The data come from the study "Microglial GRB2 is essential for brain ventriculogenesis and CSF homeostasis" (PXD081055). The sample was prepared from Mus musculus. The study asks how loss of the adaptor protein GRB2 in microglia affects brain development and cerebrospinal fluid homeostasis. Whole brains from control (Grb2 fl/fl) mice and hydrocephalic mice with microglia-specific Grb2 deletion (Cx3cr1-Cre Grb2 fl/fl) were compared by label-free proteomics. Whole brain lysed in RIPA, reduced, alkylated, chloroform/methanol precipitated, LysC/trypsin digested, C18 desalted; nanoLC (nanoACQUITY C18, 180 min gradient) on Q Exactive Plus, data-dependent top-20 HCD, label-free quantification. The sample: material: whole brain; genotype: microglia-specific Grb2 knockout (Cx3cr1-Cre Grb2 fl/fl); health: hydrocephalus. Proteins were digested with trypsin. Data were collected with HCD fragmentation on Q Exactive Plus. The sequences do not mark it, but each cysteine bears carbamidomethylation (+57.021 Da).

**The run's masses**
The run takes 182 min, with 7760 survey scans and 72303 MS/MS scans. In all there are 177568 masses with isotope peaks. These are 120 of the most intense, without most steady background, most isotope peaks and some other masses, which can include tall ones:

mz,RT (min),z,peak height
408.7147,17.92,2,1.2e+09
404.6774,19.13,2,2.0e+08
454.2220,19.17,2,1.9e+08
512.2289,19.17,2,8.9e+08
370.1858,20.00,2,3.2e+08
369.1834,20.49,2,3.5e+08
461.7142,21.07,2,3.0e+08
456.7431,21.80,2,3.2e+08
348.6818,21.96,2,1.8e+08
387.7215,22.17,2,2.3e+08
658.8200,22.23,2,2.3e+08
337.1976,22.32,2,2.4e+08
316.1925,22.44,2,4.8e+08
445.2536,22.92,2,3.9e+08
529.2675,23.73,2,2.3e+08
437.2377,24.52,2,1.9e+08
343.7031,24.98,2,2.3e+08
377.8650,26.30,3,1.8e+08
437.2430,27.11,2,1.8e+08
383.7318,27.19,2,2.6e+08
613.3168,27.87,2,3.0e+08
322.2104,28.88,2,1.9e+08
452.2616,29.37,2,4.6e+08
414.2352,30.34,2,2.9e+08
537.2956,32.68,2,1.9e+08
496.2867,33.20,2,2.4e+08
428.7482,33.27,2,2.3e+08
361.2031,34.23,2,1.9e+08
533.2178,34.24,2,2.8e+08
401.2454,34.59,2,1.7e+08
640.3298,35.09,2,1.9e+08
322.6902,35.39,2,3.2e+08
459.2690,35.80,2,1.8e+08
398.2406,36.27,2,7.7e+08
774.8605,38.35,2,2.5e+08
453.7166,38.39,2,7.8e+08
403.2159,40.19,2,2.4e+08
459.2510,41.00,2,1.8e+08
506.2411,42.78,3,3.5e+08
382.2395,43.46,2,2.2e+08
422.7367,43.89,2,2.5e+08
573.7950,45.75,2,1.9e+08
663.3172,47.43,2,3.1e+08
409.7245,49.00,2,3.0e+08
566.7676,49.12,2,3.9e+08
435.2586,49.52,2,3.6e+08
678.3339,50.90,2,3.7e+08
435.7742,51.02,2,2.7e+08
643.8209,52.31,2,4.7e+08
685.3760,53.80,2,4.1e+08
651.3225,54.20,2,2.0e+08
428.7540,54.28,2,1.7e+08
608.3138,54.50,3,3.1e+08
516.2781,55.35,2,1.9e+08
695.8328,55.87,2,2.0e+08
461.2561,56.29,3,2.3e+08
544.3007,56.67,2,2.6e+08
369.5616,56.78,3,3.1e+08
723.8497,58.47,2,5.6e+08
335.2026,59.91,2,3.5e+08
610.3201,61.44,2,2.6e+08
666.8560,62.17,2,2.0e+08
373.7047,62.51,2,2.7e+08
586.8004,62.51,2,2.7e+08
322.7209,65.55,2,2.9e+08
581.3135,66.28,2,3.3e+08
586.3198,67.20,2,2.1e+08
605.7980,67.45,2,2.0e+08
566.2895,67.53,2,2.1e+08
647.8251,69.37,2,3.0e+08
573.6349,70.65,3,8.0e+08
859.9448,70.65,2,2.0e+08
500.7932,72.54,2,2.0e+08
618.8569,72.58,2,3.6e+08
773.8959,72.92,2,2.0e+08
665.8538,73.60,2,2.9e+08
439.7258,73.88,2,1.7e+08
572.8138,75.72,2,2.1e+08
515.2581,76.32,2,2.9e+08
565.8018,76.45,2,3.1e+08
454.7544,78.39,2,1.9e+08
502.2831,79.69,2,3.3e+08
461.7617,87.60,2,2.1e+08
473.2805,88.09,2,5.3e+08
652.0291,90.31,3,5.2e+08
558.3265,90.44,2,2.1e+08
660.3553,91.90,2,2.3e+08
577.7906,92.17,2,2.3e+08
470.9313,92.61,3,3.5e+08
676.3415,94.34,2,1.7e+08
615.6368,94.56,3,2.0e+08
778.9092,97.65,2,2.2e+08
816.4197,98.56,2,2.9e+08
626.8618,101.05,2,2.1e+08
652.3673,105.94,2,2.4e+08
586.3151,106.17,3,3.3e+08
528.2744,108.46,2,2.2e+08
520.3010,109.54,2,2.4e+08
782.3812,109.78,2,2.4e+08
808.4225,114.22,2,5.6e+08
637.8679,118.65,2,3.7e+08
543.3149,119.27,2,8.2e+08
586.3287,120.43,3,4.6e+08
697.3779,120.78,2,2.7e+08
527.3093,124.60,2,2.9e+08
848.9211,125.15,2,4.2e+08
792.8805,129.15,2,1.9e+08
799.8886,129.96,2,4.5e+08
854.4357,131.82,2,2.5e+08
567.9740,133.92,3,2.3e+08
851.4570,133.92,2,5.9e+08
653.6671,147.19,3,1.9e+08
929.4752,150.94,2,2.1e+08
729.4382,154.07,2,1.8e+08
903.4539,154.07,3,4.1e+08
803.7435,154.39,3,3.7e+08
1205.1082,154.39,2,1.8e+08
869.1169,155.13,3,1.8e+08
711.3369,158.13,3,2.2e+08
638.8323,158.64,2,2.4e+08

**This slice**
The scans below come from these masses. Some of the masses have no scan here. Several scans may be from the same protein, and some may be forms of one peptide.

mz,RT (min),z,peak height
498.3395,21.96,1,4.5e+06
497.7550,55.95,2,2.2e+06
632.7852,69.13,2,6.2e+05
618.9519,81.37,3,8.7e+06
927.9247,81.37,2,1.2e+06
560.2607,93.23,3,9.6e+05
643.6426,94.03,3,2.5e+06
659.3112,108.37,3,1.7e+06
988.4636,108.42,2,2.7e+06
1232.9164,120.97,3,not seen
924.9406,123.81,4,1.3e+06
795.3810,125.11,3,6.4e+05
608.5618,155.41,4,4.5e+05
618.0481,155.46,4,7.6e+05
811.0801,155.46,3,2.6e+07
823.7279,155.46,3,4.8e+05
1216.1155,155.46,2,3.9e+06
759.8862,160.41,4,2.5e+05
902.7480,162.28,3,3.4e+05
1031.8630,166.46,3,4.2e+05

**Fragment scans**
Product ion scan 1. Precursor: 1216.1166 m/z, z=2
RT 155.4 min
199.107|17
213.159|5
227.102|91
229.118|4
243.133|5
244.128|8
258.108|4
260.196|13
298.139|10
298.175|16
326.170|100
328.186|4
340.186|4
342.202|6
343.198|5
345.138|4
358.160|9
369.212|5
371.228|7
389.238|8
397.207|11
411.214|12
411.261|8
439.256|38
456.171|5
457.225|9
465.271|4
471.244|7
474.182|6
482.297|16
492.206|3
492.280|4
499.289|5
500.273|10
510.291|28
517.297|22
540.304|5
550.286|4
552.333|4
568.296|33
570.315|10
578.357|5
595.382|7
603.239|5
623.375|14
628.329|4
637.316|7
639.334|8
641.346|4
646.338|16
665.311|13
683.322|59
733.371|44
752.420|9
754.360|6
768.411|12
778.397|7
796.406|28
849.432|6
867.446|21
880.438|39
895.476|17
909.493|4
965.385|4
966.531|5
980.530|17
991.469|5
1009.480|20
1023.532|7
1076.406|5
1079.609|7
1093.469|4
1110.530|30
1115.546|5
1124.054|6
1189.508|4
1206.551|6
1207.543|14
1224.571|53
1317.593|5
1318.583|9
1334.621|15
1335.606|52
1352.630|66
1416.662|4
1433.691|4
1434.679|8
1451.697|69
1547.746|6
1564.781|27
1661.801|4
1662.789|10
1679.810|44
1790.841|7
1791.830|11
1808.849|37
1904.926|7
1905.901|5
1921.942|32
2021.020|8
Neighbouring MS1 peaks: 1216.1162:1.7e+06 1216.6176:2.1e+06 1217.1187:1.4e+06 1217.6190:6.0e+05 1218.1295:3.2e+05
Ion assignments: {"260.20": "y2", "389.24": "y3", "517.30": "y4", "646.34": "y5", "733.37": "y6", "880.44": "y7", "1009.48": "y8", "1110.53": "y9", "1224.57": "y10", "1352.63": "y11", "1451.70": "y12", "1564.78": "y13", "1679.81": "y14", "1808.85": "y15", "1921.94": "y16", "2021.02": "y17", "1124.05": "y19++", "510.29": "b5", "623.38": "b6", "752.42": "b7", "867.45": "b8", "980.53": "b9", "371.23": "y3-H2O", "499.29": "y4-H2O", "500.27": "y4-NH3", "628.33": "y5-H2O", "991.47": "y8-H2O", "1206.55": "y10-H2O", "1207.54": "y10-NH3", "1334.62": "y11-H2O", "1335.61": "y11-NH3", "1433.69": "y12-H2O", "1434.68": "y12-NH3", "1547.75": "y13-NH3", "1661.80": "y14-H2O", "1662.79": "y14-NH3", "1790.84": "y15-H2O", "1791.83": "y15-NH3", "1115.55": "y19-NH3++", "492.28": "b5-H2O", "849.43": "b8-H2O", "482.30": "a5", "595.38": "a6", "199.11": "PE-CO internal", "213.16": "VL internal", "227.10": "PE internal", "229.12": "EV internal", "243.13": "LE internal", "258.11": "EQ internal", "298.14": "APE internal", "326.17": "PEV internal", "328.19": "DLV internal", "342.20": "EVL internal", "345.14": "NTE internal", "358.16": "LED internal", "397.21": "APEV internal", "439.26": "PEVL internal", "457.23": "VLED internal", "471.24": "EVLE internal", "474.18": "SEQE internal", "492.21": "NTEF internal", "568.30": "PEVLE internal", "683.32": "PEVLED internal"}
Candidates, best first:
  LAPEVLEDLVQNTEFSEQELK, probability 99%
From: Hippocalcin-like protein 4 (Hpcal4, Q8BGZ1)

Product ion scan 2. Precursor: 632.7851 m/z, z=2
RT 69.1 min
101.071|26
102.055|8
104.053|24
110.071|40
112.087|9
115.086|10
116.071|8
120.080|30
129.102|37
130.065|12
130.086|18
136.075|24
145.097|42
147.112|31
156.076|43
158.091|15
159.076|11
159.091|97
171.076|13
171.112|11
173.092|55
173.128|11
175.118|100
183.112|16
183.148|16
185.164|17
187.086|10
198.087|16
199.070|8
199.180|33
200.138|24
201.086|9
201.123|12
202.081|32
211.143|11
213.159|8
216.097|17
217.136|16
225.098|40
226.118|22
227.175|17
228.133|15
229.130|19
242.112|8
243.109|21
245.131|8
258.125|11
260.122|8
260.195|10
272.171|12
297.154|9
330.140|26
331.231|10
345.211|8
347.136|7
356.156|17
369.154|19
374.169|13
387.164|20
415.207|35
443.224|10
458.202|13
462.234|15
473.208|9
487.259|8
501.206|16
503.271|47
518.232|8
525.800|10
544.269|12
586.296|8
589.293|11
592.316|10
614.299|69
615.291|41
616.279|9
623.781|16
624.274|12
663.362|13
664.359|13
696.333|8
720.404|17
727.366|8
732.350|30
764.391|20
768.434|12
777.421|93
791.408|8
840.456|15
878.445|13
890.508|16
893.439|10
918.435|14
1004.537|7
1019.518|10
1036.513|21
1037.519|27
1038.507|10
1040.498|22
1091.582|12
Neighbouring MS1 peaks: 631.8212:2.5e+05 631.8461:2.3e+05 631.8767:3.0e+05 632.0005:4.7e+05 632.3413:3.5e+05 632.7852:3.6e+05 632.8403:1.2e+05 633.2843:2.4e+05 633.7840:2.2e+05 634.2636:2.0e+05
Ion assignments: {"156.08": "y1", "243.11": "y2", "330.14": "y3", "443.22": "y4", "544.27": "y5", "732.35": "y7", "918.44": "y8", "216.10": "b2", "347.14": "b3", "225.10": "y2-H2O", "198.09": "b2-H2O", "199.07": "b2-NH3", "101.07": "a1", "623.78": "prec-H2O++", "624.27": "prec-NH3++", "104.05": "M immonium", "110.07": "H immonium", "159.09": "W immonium"}
Candidates, best first:
  QSMWTSTISSH, probability 99%
From: Dihydropteridine reductase (Qdpr, Q8BVI4)

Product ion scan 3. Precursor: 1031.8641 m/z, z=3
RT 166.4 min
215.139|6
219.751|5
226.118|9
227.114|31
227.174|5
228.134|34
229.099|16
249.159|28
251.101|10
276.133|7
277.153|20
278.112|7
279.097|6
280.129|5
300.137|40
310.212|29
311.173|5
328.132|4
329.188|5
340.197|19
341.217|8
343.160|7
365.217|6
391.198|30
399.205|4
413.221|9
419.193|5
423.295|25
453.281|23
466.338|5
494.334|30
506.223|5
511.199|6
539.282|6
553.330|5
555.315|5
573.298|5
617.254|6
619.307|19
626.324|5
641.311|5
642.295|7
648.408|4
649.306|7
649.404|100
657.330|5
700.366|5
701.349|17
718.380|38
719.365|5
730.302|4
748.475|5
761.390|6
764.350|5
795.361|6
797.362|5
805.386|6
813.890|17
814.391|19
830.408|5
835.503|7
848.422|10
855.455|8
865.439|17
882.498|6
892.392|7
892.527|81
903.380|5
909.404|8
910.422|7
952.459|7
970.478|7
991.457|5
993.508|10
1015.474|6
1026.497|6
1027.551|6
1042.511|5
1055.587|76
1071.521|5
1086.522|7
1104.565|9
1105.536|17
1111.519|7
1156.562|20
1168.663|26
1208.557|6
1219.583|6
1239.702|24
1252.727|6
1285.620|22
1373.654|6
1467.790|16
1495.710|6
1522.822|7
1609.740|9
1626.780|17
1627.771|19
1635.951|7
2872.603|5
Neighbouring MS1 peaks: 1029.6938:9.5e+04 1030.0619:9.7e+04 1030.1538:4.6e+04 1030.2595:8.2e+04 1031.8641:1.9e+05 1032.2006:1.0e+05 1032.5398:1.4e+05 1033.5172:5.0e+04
Ion assignments: {"227.11": "y2", "340.20": "y3", "453.28": "y4", "649.40": "y6", "748.48": "y7", "835.50": "y8", "892.53": "y9", "1055.59": "y10", "1168.66": "y11", "1239.70": "y12", "1467.79": "y14", "277.15": "b2", "391.20": "b3", "619.31": "b5", "718.38": "b6", "865.44": "b7", "993.51": "b8", "1156.56": "b9", "1285.62": "b10", "1626.78": "b13", "1042.51": "y19-NH3++", "700.37": "b6-H2O", "701.35": "b6-NH3", "848.42": "b7-NH3", "1495.71": "b12-NH3", "1609.74": "b13-NH3", "249.16": "a2", "227.17": "LL internal", "228.13": "NL internal", "229.10": "PM internal", "276.13": "FQ internal", "278.11": "YN internal", "300.14": "PMA internal", "310.21": "PVL internal", "343.16": "NLD internal", "413.22": "PMAL internal", "423.30": "PVLL internal", "494.33": "PVLLA internal", "506.22": "YNLD internal", "1627.77": "b13 iso1"}
Candidates, best first:
  LYNLDVFQYELNNPMALYGSVPVLLAH, probability 99%
From: Neutral alpha-glucosidase AB (Ganab, Q8BHN3)

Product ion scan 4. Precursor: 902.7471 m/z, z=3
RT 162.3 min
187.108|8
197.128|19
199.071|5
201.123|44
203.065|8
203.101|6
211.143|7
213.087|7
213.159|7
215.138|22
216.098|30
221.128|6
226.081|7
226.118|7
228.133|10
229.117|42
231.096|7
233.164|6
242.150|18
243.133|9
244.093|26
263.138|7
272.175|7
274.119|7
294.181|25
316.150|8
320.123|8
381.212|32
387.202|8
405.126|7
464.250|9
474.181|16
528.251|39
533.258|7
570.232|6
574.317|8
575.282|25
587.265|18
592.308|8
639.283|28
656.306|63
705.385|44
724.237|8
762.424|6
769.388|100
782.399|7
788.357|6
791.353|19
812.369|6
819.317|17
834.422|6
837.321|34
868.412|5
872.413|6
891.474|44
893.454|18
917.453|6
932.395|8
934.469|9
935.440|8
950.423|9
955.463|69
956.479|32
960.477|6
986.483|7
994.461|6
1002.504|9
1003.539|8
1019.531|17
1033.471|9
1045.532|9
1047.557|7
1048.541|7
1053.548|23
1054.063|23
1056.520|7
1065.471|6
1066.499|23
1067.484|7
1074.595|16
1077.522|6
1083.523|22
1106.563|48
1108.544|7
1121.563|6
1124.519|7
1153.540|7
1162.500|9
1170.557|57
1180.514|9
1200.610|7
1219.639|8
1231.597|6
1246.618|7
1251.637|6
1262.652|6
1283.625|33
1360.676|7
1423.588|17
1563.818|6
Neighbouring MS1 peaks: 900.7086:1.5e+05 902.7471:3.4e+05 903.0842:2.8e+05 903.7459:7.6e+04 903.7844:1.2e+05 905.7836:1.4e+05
Ion assignments: {"294.18": "y2", "381.21": "y3", "528.25": "y4", "656.31": "y5", "769.39": "y6", "955.46": "y7", "1083.52": "y8", "1170.56": "y9", "1283.63": "y10", "935.44": "y15++", "229.12": "b2", "316.15": "b3", "837.32": "b8", "1423.59": "b13", "464.25": "y4-CH4SO", "592.31": "y5-CH4SO", "639.28": "y5-NH3", "891.47": "y7-CH4SO", "1019.53": "y8-CH4SO", "1066.50": "y8-NH3", "533.26": "y8-H2O++", "1106.56": "y9-CH4SO", "1153.54": "y9-NH3", "1219.64": "y10-CH4SO", "819.32": "b8-H2O", "932.40": "b9-H2O", "1162.50": "b11-H2O", "201.12": "a2", "197.13": "LT-H2O internal", "203.07": "DS internal", "203.10": "TE-CO internal", "213.09": "TE-H2O internal", "215.14": "LT internal", "216.10": "SQ internal", "226.08": "EN-H2O internal", "231.10": "TE internal", "242.15": "IQ internal", "243.13": "EL internal", "244.09": "EN internal", "320.12": "DGF internal", "405.13": "DSDS internal", "474.18": "TENE internal"}
Candidates, best first:
  IDSDSDGFLTENELSQWIQM[+15.9949]SFK, probability 99%
From: Reticulocalbin-2 (Rcn2, Q8BP92)

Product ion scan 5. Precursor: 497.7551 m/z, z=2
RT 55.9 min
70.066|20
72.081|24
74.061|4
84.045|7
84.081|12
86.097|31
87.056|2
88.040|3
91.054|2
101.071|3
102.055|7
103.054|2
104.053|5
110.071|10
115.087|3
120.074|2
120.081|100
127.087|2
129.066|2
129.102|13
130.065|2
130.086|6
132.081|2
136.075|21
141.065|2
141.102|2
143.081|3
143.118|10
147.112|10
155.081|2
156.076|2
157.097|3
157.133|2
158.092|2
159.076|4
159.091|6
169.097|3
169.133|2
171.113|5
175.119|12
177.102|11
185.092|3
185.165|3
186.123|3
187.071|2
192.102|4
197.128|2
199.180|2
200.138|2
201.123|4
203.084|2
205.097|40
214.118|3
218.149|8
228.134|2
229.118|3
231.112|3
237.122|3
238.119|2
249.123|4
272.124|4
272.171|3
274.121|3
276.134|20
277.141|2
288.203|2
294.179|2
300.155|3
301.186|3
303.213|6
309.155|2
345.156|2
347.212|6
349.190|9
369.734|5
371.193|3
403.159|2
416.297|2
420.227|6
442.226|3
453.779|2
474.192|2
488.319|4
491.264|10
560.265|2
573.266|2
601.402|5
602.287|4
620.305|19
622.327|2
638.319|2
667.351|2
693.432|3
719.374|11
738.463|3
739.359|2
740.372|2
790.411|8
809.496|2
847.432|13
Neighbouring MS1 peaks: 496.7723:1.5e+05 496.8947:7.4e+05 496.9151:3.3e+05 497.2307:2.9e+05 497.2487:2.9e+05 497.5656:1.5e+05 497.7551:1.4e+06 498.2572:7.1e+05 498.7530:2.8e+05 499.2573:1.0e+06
Ion assignments: {"147.11": "y1", "218.15": "y2", "349.19": "y3", "420.23": "y4", "491.26": "y5", "620.31": "y6", "719.37": "y7", "790.41": "y8", "847.43": "y9", "205.10": "b2", "276.13": "b3", "129.10": "y1-H2O", "130.09": "y1-NH3", "200.14": "y2-H2O", "201.12": "y2-NH3", "177.10": "a2", "101.07": "GA-CO internal", "115.09": "AA-CO internal", "129.07": "GA internal", "143.08": "AA internal", "143.12": "AV-CO internal", "171.11": "AV internal", "203.08": "AM internal", "228.13": "GAV internal", "229.12": "VE internal", "272.12": "EAA internal", "274.12": "AAM internal", "300.16": "AVE internal", "345.16": "AAMA internal", "371.19": "AVEA internal", "72.08": "V immonium", "84.05": "E-H2O immonium", "84.08": "K-NH3 immonium", "102.06": "E immonium", "104.05": "M immonium", "120.08": "F immonium"}
Candidates, best first:
  FGAVEAAMAK, probability 99%
From: Prostaglandin E synthase 2 (Ptges2, Q8BWM0)

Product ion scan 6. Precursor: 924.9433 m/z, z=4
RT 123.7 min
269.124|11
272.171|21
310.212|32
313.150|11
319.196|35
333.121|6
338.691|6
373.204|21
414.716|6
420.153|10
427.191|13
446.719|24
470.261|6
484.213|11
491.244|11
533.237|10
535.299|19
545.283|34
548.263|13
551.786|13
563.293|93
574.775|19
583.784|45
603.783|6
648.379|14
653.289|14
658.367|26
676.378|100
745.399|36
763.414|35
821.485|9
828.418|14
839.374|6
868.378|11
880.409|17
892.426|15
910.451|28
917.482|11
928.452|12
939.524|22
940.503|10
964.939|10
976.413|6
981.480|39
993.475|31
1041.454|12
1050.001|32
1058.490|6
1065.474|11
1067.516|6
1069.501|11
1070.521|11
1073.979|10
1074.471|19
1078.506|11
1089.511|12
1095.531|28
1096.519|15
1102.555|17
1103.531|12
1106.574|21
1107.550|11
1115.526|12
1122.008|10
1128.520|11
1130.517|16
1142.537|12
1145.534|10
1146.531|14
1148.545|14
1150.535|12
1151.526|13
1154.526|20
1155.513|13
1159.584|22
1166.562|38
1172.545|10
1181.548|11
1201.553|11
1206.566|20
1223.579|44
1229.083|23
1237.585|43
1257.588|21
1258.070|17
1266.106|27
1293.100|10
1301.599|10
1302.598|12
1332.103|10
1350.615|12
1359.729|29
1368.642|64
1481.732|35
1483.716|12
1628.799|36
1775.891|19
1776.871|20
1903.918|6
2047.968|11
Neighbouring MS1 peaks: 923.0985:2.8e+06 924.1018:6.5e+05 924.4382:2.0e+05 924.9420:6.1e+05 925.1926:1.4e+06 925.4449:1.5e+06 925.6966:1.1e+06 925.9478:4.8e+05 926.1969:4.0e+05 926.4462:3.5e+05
Ion assignments: {"828.42": "y8", "414.72": "y8++", "1089.51": "y11", "1050.00": "y20++", "1115.53": "y21++", "1103.53": "b20++"}
Candidates, best first:
  LSDSSFVANLPNGYMPDLQRPESSSSSPASPATER at M+2, probability 50%
From: Synapsin-3 (Syn3, Q8JZP2), if the peptide is right

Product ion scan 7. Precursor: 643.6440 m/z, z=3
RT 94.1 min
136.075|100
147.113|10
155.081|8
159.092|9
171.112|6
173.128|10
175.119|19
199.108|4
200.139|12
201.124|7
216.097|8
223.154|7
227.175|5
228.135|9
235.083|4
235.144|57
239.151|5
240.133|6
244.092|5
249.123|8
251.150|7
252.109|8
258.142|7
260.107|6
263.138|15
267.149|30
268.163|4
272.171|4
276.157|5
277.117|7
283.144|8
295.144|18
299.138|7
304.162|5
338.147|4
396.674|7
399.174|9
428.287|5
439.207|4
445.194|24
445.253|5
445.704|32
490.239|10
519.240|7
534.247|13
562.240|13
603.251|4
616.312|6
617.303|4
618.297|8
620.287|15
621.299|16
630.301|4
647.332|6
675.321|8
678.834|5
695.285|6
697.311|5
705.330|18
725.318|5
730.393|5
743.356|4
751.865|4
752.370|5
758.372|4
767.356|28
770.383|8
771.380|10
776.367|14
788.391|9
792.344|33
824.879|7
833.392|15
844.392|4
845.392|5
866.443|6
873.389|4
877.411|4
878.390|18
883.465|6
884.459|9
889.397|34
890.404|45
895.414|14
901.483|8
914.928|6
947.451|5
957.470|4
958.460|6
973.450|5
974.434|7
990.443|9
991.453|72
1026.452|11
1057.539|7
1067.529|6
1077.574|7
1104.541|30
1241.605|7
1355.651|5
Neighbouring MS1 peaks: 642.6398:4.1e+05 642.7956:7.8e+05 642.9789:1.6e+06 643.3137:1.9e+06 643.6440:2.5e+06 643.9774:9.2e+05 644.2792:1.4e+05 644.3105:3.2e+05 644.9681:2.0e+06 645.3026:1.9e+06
Ion assignments: {"175.12": "y1", "304.16": "y2", "490.24": "y3", "618.30": "y4", "705.33": "y5", "776.37": "y6", "890.40": "y7", "445.70": "y7++", "991.45": "y8", "1104.54": "y9", "1241.61": "y10", "621.30": "y10++", "1355.65": "y11", "751.87": "y12++", "833.39": "y13++", "914.93": "y14++", "263.14": "b2", "877.41": "b14++", "758.37": "y6-H2O", "873.39": "y7-NH3", "973.45": "y8-H2O", "974.43": "y8-NH3", "743.36": "y12-NH3++", "824.88": "y13-NH3++", "235.14": "a2", "216.10": "TN internal", "223.15": "HI-CO internal", "251.15": "HI internal", "252.11": "NH internal", "399.17": "FNH internal", "562.24": "YFNH internal", "136.08": "Y immonium", "159.09": "W immonium", "752.37": "y12++ iso1"}
Candidates, best first:
  VYYFNHITNASQWER at M+1, probability 90%

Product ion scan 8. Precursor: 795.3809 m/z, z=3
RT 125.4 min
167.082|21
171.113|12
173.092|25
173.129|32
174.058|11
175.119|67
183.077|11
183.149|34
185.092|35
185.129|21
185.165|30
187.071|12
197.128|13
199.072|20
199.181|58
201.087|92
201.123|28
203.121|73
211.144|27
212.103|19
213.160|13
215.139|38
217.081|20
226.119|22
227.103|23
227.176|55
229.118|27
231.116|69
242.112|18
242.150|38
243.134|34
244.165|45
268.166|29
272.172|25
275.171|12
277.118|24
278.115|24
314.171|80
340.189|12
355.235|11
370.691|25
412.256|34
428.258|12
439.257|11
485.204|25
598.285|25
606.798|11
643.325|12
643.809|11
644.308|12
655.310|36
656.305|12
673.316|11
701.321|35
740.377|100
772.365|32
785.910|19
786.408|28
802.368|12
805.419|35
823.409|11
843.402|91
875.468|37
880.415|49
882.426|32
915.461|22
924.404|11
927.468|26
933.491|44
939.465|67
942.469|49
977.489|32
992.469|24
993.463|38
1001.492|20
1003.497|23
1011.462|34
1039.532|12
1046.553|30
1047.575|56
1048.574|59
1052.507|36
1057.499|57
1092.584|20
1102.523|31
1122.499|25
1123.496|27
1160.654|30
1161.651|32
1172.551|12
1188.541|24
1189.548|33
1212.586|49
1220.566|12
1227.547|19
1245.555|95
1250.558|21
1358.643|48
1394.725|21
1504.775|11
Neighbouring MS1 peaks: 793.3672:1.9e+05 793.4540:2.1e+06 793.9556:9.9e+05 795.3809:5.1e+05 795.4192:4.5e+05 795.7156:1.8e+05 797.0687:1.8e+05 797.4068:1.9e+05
Ion assignments: {"244.17": "y2", "412.26": "y4", "242.15": "y5++", "643.33": "y6", "740.38": "y7", "370.69": "y7++", "1001.49": "y10", "1212.59": "y12", "606.80": "y12++", "227.10": "b2", "673.32": "b6", "802.37": "b7", "1172.55": "b10", "485.20": "b4-H2O", "598.29": "b5-H2O", "655.31": "b6-H2O"}
Candidates, best first:
  EPFELGELEQPNGGFPCAPAPK, probability 99%
From: Endophilin-A2 (Sh3gl1, Q62419)

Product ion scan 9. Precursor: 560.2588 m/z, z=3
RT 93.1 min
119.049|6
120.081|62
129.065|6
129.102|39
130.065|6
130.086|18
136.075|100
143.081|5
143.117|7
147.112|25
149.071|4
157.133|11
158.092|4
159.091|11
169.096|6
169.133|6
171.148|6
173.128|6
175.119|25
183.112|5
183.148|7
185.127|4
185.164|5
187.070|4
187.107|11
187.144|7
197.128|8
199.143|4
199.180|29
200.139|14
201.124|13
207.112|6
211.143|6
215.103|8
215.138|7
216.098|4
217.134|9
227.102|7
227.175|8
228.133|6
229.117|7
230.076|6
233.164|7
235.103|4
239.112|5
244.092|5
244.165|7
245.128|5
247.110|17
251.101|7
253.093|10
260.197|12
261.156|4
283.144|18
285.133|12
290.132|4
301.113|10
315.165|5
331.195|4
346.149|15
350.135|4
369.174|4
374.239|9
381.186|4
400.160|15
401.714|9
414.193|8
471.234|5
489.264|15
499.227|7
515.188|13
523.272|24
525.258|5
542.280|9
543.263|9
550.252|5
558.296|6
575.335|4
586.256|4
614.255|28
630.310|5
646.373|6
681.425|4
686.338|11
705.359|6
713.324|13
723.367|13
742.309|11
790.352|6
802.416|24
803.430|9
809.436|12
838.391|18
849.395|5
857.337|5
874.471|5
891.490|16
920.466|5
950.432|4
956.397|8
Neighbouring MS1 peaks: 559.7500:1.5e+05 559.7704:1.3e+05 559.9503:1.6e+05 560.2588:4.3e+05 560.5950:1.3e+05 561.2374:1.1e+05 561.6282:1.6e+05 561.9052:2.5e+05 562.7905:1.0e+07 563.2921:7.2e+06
Ion assignments: {"147.11": "y1", "260.20": "y2", "374.24": "y3", "489.26": "y4", "723.37": "y6", "838.39": "y7", "790.35": "y13++", "215.10": "b2", "499.23": "b4", "614.26": "b5", "713.32": "b6", "129.10": "y1-H2O", "130.09": "y1-NH3", "705.36": "y6-H2O", "187.11": "a2", "471.23": "a4", "586.26": "a5", "301.11": "ADN internal", "350.14": "DYA internal", "400.16": "DFH internal", "515.19": "DFHD internal", "120.08": "F immonium", "136.08": "Y immonium"}
Candidates, best first:
  VDFHDVQDYADNIK, probability 90%
From: Ras-related protein Rab-24 (Rab24, P35290)

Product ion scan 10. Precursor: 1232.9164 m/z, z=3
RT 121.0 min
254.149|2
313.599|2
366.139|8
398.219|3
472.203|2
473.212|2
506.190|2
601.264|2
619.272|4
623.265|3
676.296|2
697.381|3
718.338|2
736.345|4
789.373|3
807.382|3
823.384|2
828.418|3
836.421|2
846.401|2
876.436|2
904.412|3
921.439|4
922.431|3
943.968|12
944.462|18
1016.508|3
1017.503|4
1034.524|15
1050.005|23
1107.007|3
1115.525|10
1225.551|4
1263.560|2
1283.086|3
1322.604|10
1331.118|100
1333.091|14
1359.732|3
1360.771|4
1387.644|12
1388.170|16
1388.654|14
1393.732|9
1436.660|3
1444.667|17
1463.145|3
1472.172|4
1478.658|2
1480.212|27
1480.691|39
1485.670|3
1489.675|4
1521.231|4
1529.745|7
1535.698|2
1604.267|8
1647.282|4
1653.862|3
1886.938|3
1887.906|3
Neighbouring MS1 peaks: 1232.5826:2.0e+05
Ion assignments: {"828.42": "y8", "1263.56": "y13", "1489.68": "y15", "823.38": "y16++", "1886.94": "y18", "943.97": "y18++", "1050.01": "y20++", "1115.53": "y21++", "1225.55": "y23++", "1331.12": "y25++", "1387.64": "y26++", "1444.67": "y27++", "1480.21": "y28++", "1529.75": "y29++", "736.35": "b7", "807.38": "b8", "921.44": "b9", "1034.52": "b10", "1107.01": "y21-NH3++", "1322.60": "y25-NH3++", "1521.23": "y29-NH3++", "472.20": "b5-H2O", "619.27": "b6-H2O", "718.34": "b7-H2O", "789.37": "b8-H2O", "904.41": "b9-NH3", "1016.51": "b10-H2O", "1017.50": "b10-NH3", "944.46": "y18++ iso1"}
Candidates, best first:
  LSDSSFVANLPNGYMPDLQRPESSSSSPASPATER at M+2, probability 90%
From: Synapsin-3 (Syn3, Q8JZP2)

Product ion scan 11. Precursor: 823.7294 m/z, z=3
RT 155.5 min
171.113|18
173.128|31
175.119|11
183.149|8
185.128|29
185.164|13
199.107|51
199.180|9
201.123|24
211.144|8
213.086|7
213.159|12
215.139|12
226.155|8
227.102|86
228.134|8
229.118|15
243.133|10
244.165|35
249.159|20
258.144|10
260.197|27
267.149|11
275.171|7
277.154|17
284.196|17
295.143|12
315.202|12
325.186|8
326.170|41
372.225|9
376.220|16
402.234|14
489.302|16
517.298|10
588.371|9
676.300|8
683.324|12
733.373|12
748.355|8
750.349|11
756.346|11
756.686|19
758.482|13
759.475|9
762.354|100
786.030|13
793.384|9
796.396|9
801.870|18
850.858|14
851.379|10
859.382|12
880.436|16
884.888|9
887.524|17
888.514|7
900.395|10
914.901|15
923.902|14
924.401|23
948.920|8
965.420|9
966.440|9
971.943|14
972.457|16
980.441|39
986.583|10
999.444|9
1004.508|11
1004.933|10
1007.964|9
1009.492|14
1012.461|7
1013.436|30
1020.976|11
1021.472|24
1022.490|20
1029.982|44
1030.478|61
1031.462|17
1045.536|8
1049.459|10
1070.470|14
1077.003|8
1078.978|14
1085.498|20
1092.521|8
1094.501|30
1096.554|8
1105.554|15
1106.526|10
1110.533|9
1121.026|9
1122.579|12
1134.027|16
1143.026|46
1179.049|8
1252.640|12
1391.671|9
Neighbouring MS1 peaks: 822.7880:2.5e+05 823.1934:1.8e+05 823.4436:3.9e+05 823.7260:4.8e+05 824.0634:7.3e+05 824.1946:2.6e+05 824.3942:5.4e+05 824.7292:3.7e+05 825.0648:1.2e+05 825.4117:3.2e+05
Relative to scan 1, the neutral mass is about 37.95 Da heavier. Shared peaks include that scan's y2, y4, y6, y7, y8 and y9. Moved by the same mass, divided by the ion's charge: scan 1's y19++ to 1143.03.
Ion assignments: {"260.20": "y2", "517.30": "y4", "733.37": "y6", "880.44": "y7", "1009.49": "y8", "1110.53": "y9", "859.38": "y14++", "923.90": "y15++", "980.44": "y16++", "1029.98": "y17++", "1094.50": "y18++", "1143.03": "y19++", "762.35": "y19+++", "786.03": "y20+++", "185.13": "b2", "1092.52": "y9-H2O", "914.90": "y15-H2O++", "1020.98": "y17-H2O++", "1021.47": "y17-NH3++", "1085.50": "y18-H2O++", "1134.03": "y19-H2O++", "326.17": "PEV internal", "924.40": "y15++ iso1", "1030.48": "y17++ iso1"}
Candidates, best first:
  LAPEVLEDLVQNTEFSEQELK, carrying a calcium ion in place of two protons (+37.947 Da) at an undetermined site, probability 90%
From: Hippocalcin-like protein 4 (Hpcal4, Q8BGZ1)

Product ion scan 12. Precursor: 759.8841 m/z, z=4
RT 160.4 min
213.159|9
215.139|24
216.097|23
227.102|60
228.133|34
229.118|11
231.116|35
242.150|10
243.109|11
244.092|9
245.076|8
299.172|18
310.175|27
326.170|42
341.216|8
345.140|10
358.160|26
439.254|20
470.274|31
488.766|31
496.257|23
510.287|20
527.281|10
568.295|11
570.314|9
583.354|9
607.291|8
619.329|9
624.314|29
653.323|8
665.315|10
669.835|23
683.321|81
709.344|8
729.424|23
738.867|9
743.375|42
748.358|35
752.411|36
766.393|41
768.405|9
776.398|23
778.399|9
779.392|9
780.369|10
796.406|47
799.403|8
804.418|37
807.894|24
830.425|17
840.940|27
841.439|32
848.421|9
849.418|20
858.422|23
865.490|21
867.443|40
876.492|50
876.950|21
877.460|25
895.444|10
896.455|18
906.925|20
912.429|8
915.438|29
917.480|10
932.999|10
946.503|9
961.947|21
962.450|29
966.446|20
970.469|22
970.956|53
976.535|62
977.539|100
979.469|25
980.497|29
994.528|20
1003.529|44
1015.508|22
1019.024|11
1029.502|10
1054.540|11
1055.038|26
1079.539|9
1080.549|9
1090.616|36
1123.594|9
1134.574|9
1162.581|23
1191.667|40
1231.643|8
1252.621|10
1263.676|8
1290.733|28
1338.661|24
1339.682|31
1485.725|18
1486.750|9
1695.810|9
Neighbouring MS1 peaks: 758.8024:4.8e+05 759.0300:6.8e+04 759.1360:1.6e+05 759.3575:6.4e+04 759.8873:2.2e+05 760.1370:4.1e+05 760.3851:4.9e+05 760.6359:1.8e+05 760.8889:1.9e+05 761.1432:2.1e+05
Compared with scan 1, this peptide measures about 605.29 Da heavier. Recurring here: that scan's b5, b7 and b8. Moved by the same mass: that scan's y2 to 865.49 (y6 here), y3 to 994.53 (y7 here), y6 to 1338.66 (y10 here), y7 to 1485.73 (y11 here).
Ion assignments: {"310.18": "y2", "496.26": "y3", "624.31": "y4", "865.49": "y6", "994.53": "y7", "1338.66": "y10", "669.84": "y10++", "1485.73": "y11", "743.38": "y11++", "807.89": "y12++", "858.42": "y13++", "915.44": "y14++", "979.47": "y15++", "653.32": "y15+++", "510.29": "b5", "752.41": "b7", "867.44": "b8", "607.29": "y4-NH3", "976.54": "y7-H2O", "488.77": "y7-H2O++", "849.42": "y13-H2O++", "906.93": "y14-NH3++", "970.47": "y15-H2O++", "970.96": "y15-NH3++", "326.17": "PEV internal", "341.22": "LVQ internal", "345.14": "NTE internal", "358.16": "LED internal", "439.25": "PEVL internal", "568.30": "PEVLE internal", "683.32": "PEVLED internal"}
Candidates, best first:
  LAPEVLEDLVQNTEFSEQELKQWYK, probability 99%
From: Hippocalcin-like protein 4 (Hpcal4, Q8BGZ1)

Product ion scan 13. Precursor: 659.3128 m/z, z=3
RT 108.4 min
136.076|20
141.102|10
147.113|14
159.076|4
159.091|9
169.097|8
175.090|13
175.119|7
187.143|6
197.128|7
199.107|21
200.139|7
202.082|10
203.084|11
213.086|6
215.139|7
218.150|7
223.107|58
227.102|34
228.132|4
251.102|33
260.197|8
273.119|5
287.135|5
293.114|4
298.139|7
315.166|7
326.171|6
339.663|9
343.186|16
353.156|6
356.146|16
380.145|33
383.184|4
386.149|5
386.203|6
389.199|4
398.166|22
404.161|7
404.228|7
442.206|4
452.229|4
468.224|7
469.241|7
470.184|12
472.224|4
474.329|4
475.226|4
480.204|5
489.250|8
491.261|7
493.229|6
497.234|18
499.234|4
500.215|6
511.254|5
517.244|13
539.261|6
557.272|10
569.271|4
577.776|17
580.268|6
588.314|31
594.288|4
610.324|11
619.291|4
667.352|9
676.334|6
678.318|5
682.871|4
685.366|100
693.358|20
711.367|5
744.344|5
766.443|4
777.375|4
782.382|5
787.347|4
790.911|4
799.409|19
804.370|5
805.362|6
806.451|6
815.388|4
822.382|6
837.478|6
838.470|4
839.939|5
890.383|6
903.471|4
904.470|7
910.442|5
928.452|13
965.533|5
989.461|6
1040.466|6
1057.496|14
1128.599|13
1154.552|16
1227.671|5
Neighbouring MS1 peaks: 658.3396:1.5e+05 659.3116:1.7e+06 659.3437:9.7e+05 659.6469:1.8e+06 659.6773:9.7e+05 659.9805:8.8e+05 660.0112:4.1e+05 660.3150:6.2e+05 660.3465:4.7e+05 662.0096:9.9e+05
Ion assignments: {"147.11": "y1", "218.15": "y2", "404.23": "y3", "491.26": "y4", "588.31": "y5", "685.37": "y6", "343.19": "y6++", "799.41": "y7", "928.45": "y8", "1057.50": "y9", "1154.55": "y10", "577.78": "y10++", "203.08": "b2", "404.16": "b4", "517.24": "b5", "822.38": "b8", "200.14": "y2-H2O", "667.35": "y6-H2O", "782.38": "y7-NH3", "910.44": "y8-H2O", "1040.47": "y9-NH3", "619.29": "y11-H2O++", "386.15": "b4-H2O", "499.23": "b5-H2O", "500.22": "b5-NH3", "804.37": "b8-H2O", "805.36": "b8-NH3", "175.09": "a2", "489.25": "a5", "273.12": "ASN internal", "315.17": "SNI internal", "356.15": "PEE internal", "386.20": "ASNI internal", "442.21": "PSWA internal", "468.22": "PPSW internal", "470.18": "PEEN internal", "539.26": "PPSWA internal", "159.09": "W immonium"}
Candidates, best first:
  MASNIFGTPEENPPSWAK, probability 99%
From: Jupiter microtubule associated homolog 1 (Jpt1, P97825)

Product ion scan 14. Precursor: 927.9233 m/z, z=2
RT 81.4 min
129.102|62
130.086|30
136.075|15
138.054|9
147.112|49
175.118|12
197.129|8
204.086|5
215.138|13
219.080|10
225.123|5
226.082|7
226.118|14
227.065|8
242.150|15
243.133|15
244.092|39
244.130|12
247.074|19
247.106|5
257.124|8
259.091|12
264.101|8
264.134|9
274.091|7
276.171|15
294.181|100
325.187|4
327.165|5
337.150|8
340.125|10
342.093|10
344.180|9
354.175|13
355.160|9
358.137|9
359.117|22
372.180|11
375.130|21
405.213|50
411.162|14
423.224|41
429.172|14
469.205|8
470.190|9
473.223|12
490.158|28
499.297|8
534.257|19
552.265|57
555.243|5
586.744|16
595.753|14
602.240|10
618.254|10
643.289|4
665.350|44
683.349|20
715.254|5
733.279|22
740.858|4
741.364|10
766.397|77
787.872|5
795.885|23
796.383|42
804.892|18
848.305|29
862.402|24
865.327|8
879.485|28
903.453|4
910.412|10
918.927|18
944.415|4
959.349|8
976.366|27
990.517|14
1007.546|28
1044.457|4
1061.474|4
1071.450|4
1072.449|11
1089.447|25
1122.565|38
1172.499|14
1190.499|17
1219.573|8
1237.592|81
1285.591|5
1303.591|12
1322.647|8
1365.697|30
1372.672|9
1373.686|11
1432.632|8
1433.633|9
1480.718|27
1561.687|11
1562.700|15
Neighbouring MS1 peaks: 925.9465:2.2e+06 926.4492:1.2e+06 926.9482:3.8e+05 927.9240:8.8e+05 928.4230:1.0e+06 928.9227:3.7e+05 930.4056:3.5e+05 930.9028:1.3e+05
Ion assignments: {"147.11": "y1", "294.18": "y2", "423.22": "y3", "552.27": "y4", "665.35": "y5", "766.40": "y6", "879.49": "y7", "1007.55": "y8", "1122.57": "y9", "1237.59": "y10", "1365.70": "y11", "683.35": "y11++", "1480.72": "y12", "740.86": "y12++", "804.89": "y13++", "862.40": "y14++", "247.07": "b2", "375.13": "b3", "490.16": "b4", "618.25": "b5", "733.28": "b6", "848.31": "b7", "976.37": "b8", "1089.45": "b9", "1190.50": "b10", "595.75": "b10++", "1303.59": "b11", "1432.63": "b12", "1561.69": "b13", "129.10": "y1-H2O", "130.09": "y1-NH3", "276.17": "y2-H2O", "405.21": "y3-H2O", "534.26": "y4-H2O", "990.52": "y8-NH3", "1219.57": "y10-H2O", "795.89": "y13-H2O++", "796.38": "y13-NH3++", "959.35": "b8-NH3", "1071.45": "b9-H2O", "1172.50": "b10-H2O", "586.74": "b10-H2O++", "643.29": "b11-H2O++", "219.08": "a2", "918.93": "prec-H2O++", "197.13": "IT-H2O internal", "215.14": "IT internal", "225.12": "LE-H2O internal", "242.15": "QI internal", "243.13": "LE internal", "244.09": "DQ internal", "244.13": "DK internal", "259.09": "EE internal", "344.18": "TLE internal", "359.12": "DQD internal", "473.22": "TLEE internal", "1433.63": "b12 iso1", "1562.70": "b13 iso1"}
Candidates, best first:
  MDQDKDDQITLEEFK, probability 99%
From: Hippocalcin-like protein 4 (Hpcal4, Q8BGZ1)

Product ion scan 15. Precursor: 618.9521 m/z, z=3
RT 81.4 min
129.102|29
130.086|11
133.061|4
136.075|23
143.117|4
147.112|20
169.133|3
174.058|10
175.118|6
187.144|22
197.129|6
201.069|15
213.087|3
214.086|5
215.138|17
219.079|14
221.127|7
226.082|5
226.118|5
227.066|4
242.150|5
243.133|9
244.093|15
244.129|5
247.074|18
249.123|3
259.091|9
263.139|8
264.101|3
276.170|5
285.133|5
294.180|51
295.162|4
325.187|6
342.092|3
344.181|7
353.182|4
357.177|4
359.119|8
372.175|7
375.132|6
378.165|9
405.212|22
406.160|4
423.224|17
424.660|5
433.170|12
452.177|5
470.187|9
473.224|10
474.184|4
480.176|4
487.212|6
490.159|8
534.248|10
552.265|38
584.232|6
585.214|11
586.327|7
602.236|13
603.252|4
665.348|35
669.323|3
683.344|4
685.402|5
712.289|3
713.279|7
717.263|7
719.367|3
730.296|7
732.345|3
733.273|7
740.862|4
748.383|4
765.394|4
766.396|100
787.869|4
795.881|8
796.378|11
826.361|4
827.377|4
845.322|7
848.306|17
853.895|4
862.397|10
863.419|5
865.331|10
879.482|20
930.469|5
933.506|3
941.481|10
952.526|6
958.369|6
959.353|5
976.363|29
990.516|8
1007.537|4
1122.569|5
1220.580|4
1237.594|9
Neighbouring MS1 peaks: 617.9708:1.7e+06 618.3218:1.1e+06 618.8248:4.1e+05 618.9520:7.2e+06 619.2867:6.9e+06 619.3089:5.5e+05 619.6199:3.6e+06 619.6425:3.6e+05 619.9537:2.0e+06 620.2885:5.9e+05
Same neutral mass as scan 14, in a different charge state and at about the same time. Recurring here: that scan's y6, y7, y8, y9, y10, y11++, y12++ and y14++.
Ion assignments: {"147.11": "y1", "294.18": "y2", "423.22": "y3", "552.27": "y4", "665.35": "y5", "766.40": "y6", "879.48": "y7", "1007.54": "y8", "1122.57": "y9", "1237.59": "y10", "683.34": "y11++", "740.86": "y12++", "862.40": "y14++", "247.07": "b2", "375.13": "b3", "490.16": "b4", "733.27": "b6", "848.31": "b7", "424.66": "b7++", "976.36": "b8", "129.10": "y1-H2O", "130.09": "y1-NH3", "276.17": "y2-H2O", "405.21": "y3-H2O", "748.38": "y6-H2O", "990.52": "y8-NH3", "732.35": "y12-NH3++", "795.88": "y13-H2O++", "796.38": "y13-NH3++", "853.90": "y14-NH3++", "480.18": "b8-NH3++", "219.08": "a2", "187.14": "IT-CO internal", "197.13": "IT-H2O internal", "215.14": "IT internal", "242.15": "QI internal", "243.13": "LE internal", "244.09": "DQ internal", "244.13": "DK internal", "259.09": "EE internal", "344.18": "TLE internal", "357.18": "DQI internal", "359.12": "DQD internal", "372.18": "LEE internal", "406.16": "EEF internal", "473.22": "TLEE internal", "474.18": "DKDD internal", "487.21": "DQDK internal"}
Candidates, best first:
  MDQDKDDQITLEEFK, probability 99%
From: Hippocalcin-like protein 4 (Hpcal4, Q8BGZ1)

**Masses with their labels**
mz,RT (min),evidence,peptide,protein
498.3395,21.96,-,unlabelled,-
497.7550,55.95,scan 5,FGAVEAAMAK,Ptges2
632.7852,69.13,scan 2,QSMWTSTISSH,Qdpr
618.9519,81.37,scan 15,MDQDKDDQITLEEFK,Hpcal4
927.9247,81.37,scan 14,MDQDKDDQITLEEFK,Hpcal4
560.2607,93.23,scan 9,VDFHDVQDYADNIK,Rab24
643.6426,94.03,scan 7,VYYFNHITNASQWER at M+1,-
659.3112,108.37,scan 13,MASNIFGTPEENPPSWAK,Jpt1
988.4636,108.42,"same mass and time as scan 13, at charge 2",MASNIFGTPEENPPSWAK,Jpt1
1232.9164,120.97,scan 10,LSDSSFVANLPNGYMPDLQRPESSSSSPASPATER at M+2,Syn3
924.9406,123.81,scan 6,LSDSSFVANLPNGYMPDLQRPESSSSSPASPATER at M+2 (only a guess),"Syn3, if the peptide is right"
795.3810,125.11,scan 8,EPFELGELEQPNGGFPCAPAPK,Sh3gl1
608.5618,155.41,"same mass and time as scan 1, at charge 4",LAPEVLEDLVQNTEFSEQELK,Hpcal4
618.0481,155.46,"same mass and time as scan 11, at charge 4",LAPEVLEDLVQNTEFSEQELK with a calcium ion in place of two protons (+37.947 Da) (unlocalised),Hpcal4
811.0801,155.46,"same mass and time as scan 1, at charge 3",LAPEVLEDLVQNTEFSEQELK,Hpcal4
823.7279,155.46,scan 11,LAPEVLEDLVQNTEFSEQELK with a calcium ion in place of two protons (+37.947 Da) (unlocalised),Hpcal4
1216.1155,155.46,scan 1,LAPEVLEDLVQNTEFSEQELK,Hpcal4
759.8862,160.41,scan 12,LAPEVLEDLVQNTEFSEQELKQWYK,Hpcal4
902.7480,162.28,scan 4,IDSDSDGFLTENELSQWIQM[+15.9949]SFK,Rcn2
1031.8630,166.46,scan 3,LYNLDVFQYELNNPMALYGSVPVLLAH,Ganab

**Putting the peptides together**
- Scans 1, 11, 12, 14 and 15: 3 peptides of Hippocalcin-like protein 4 (Hpcal4, Q8BGZ1). These scans cover residues 8-32 and 158-172 of its 191 residues.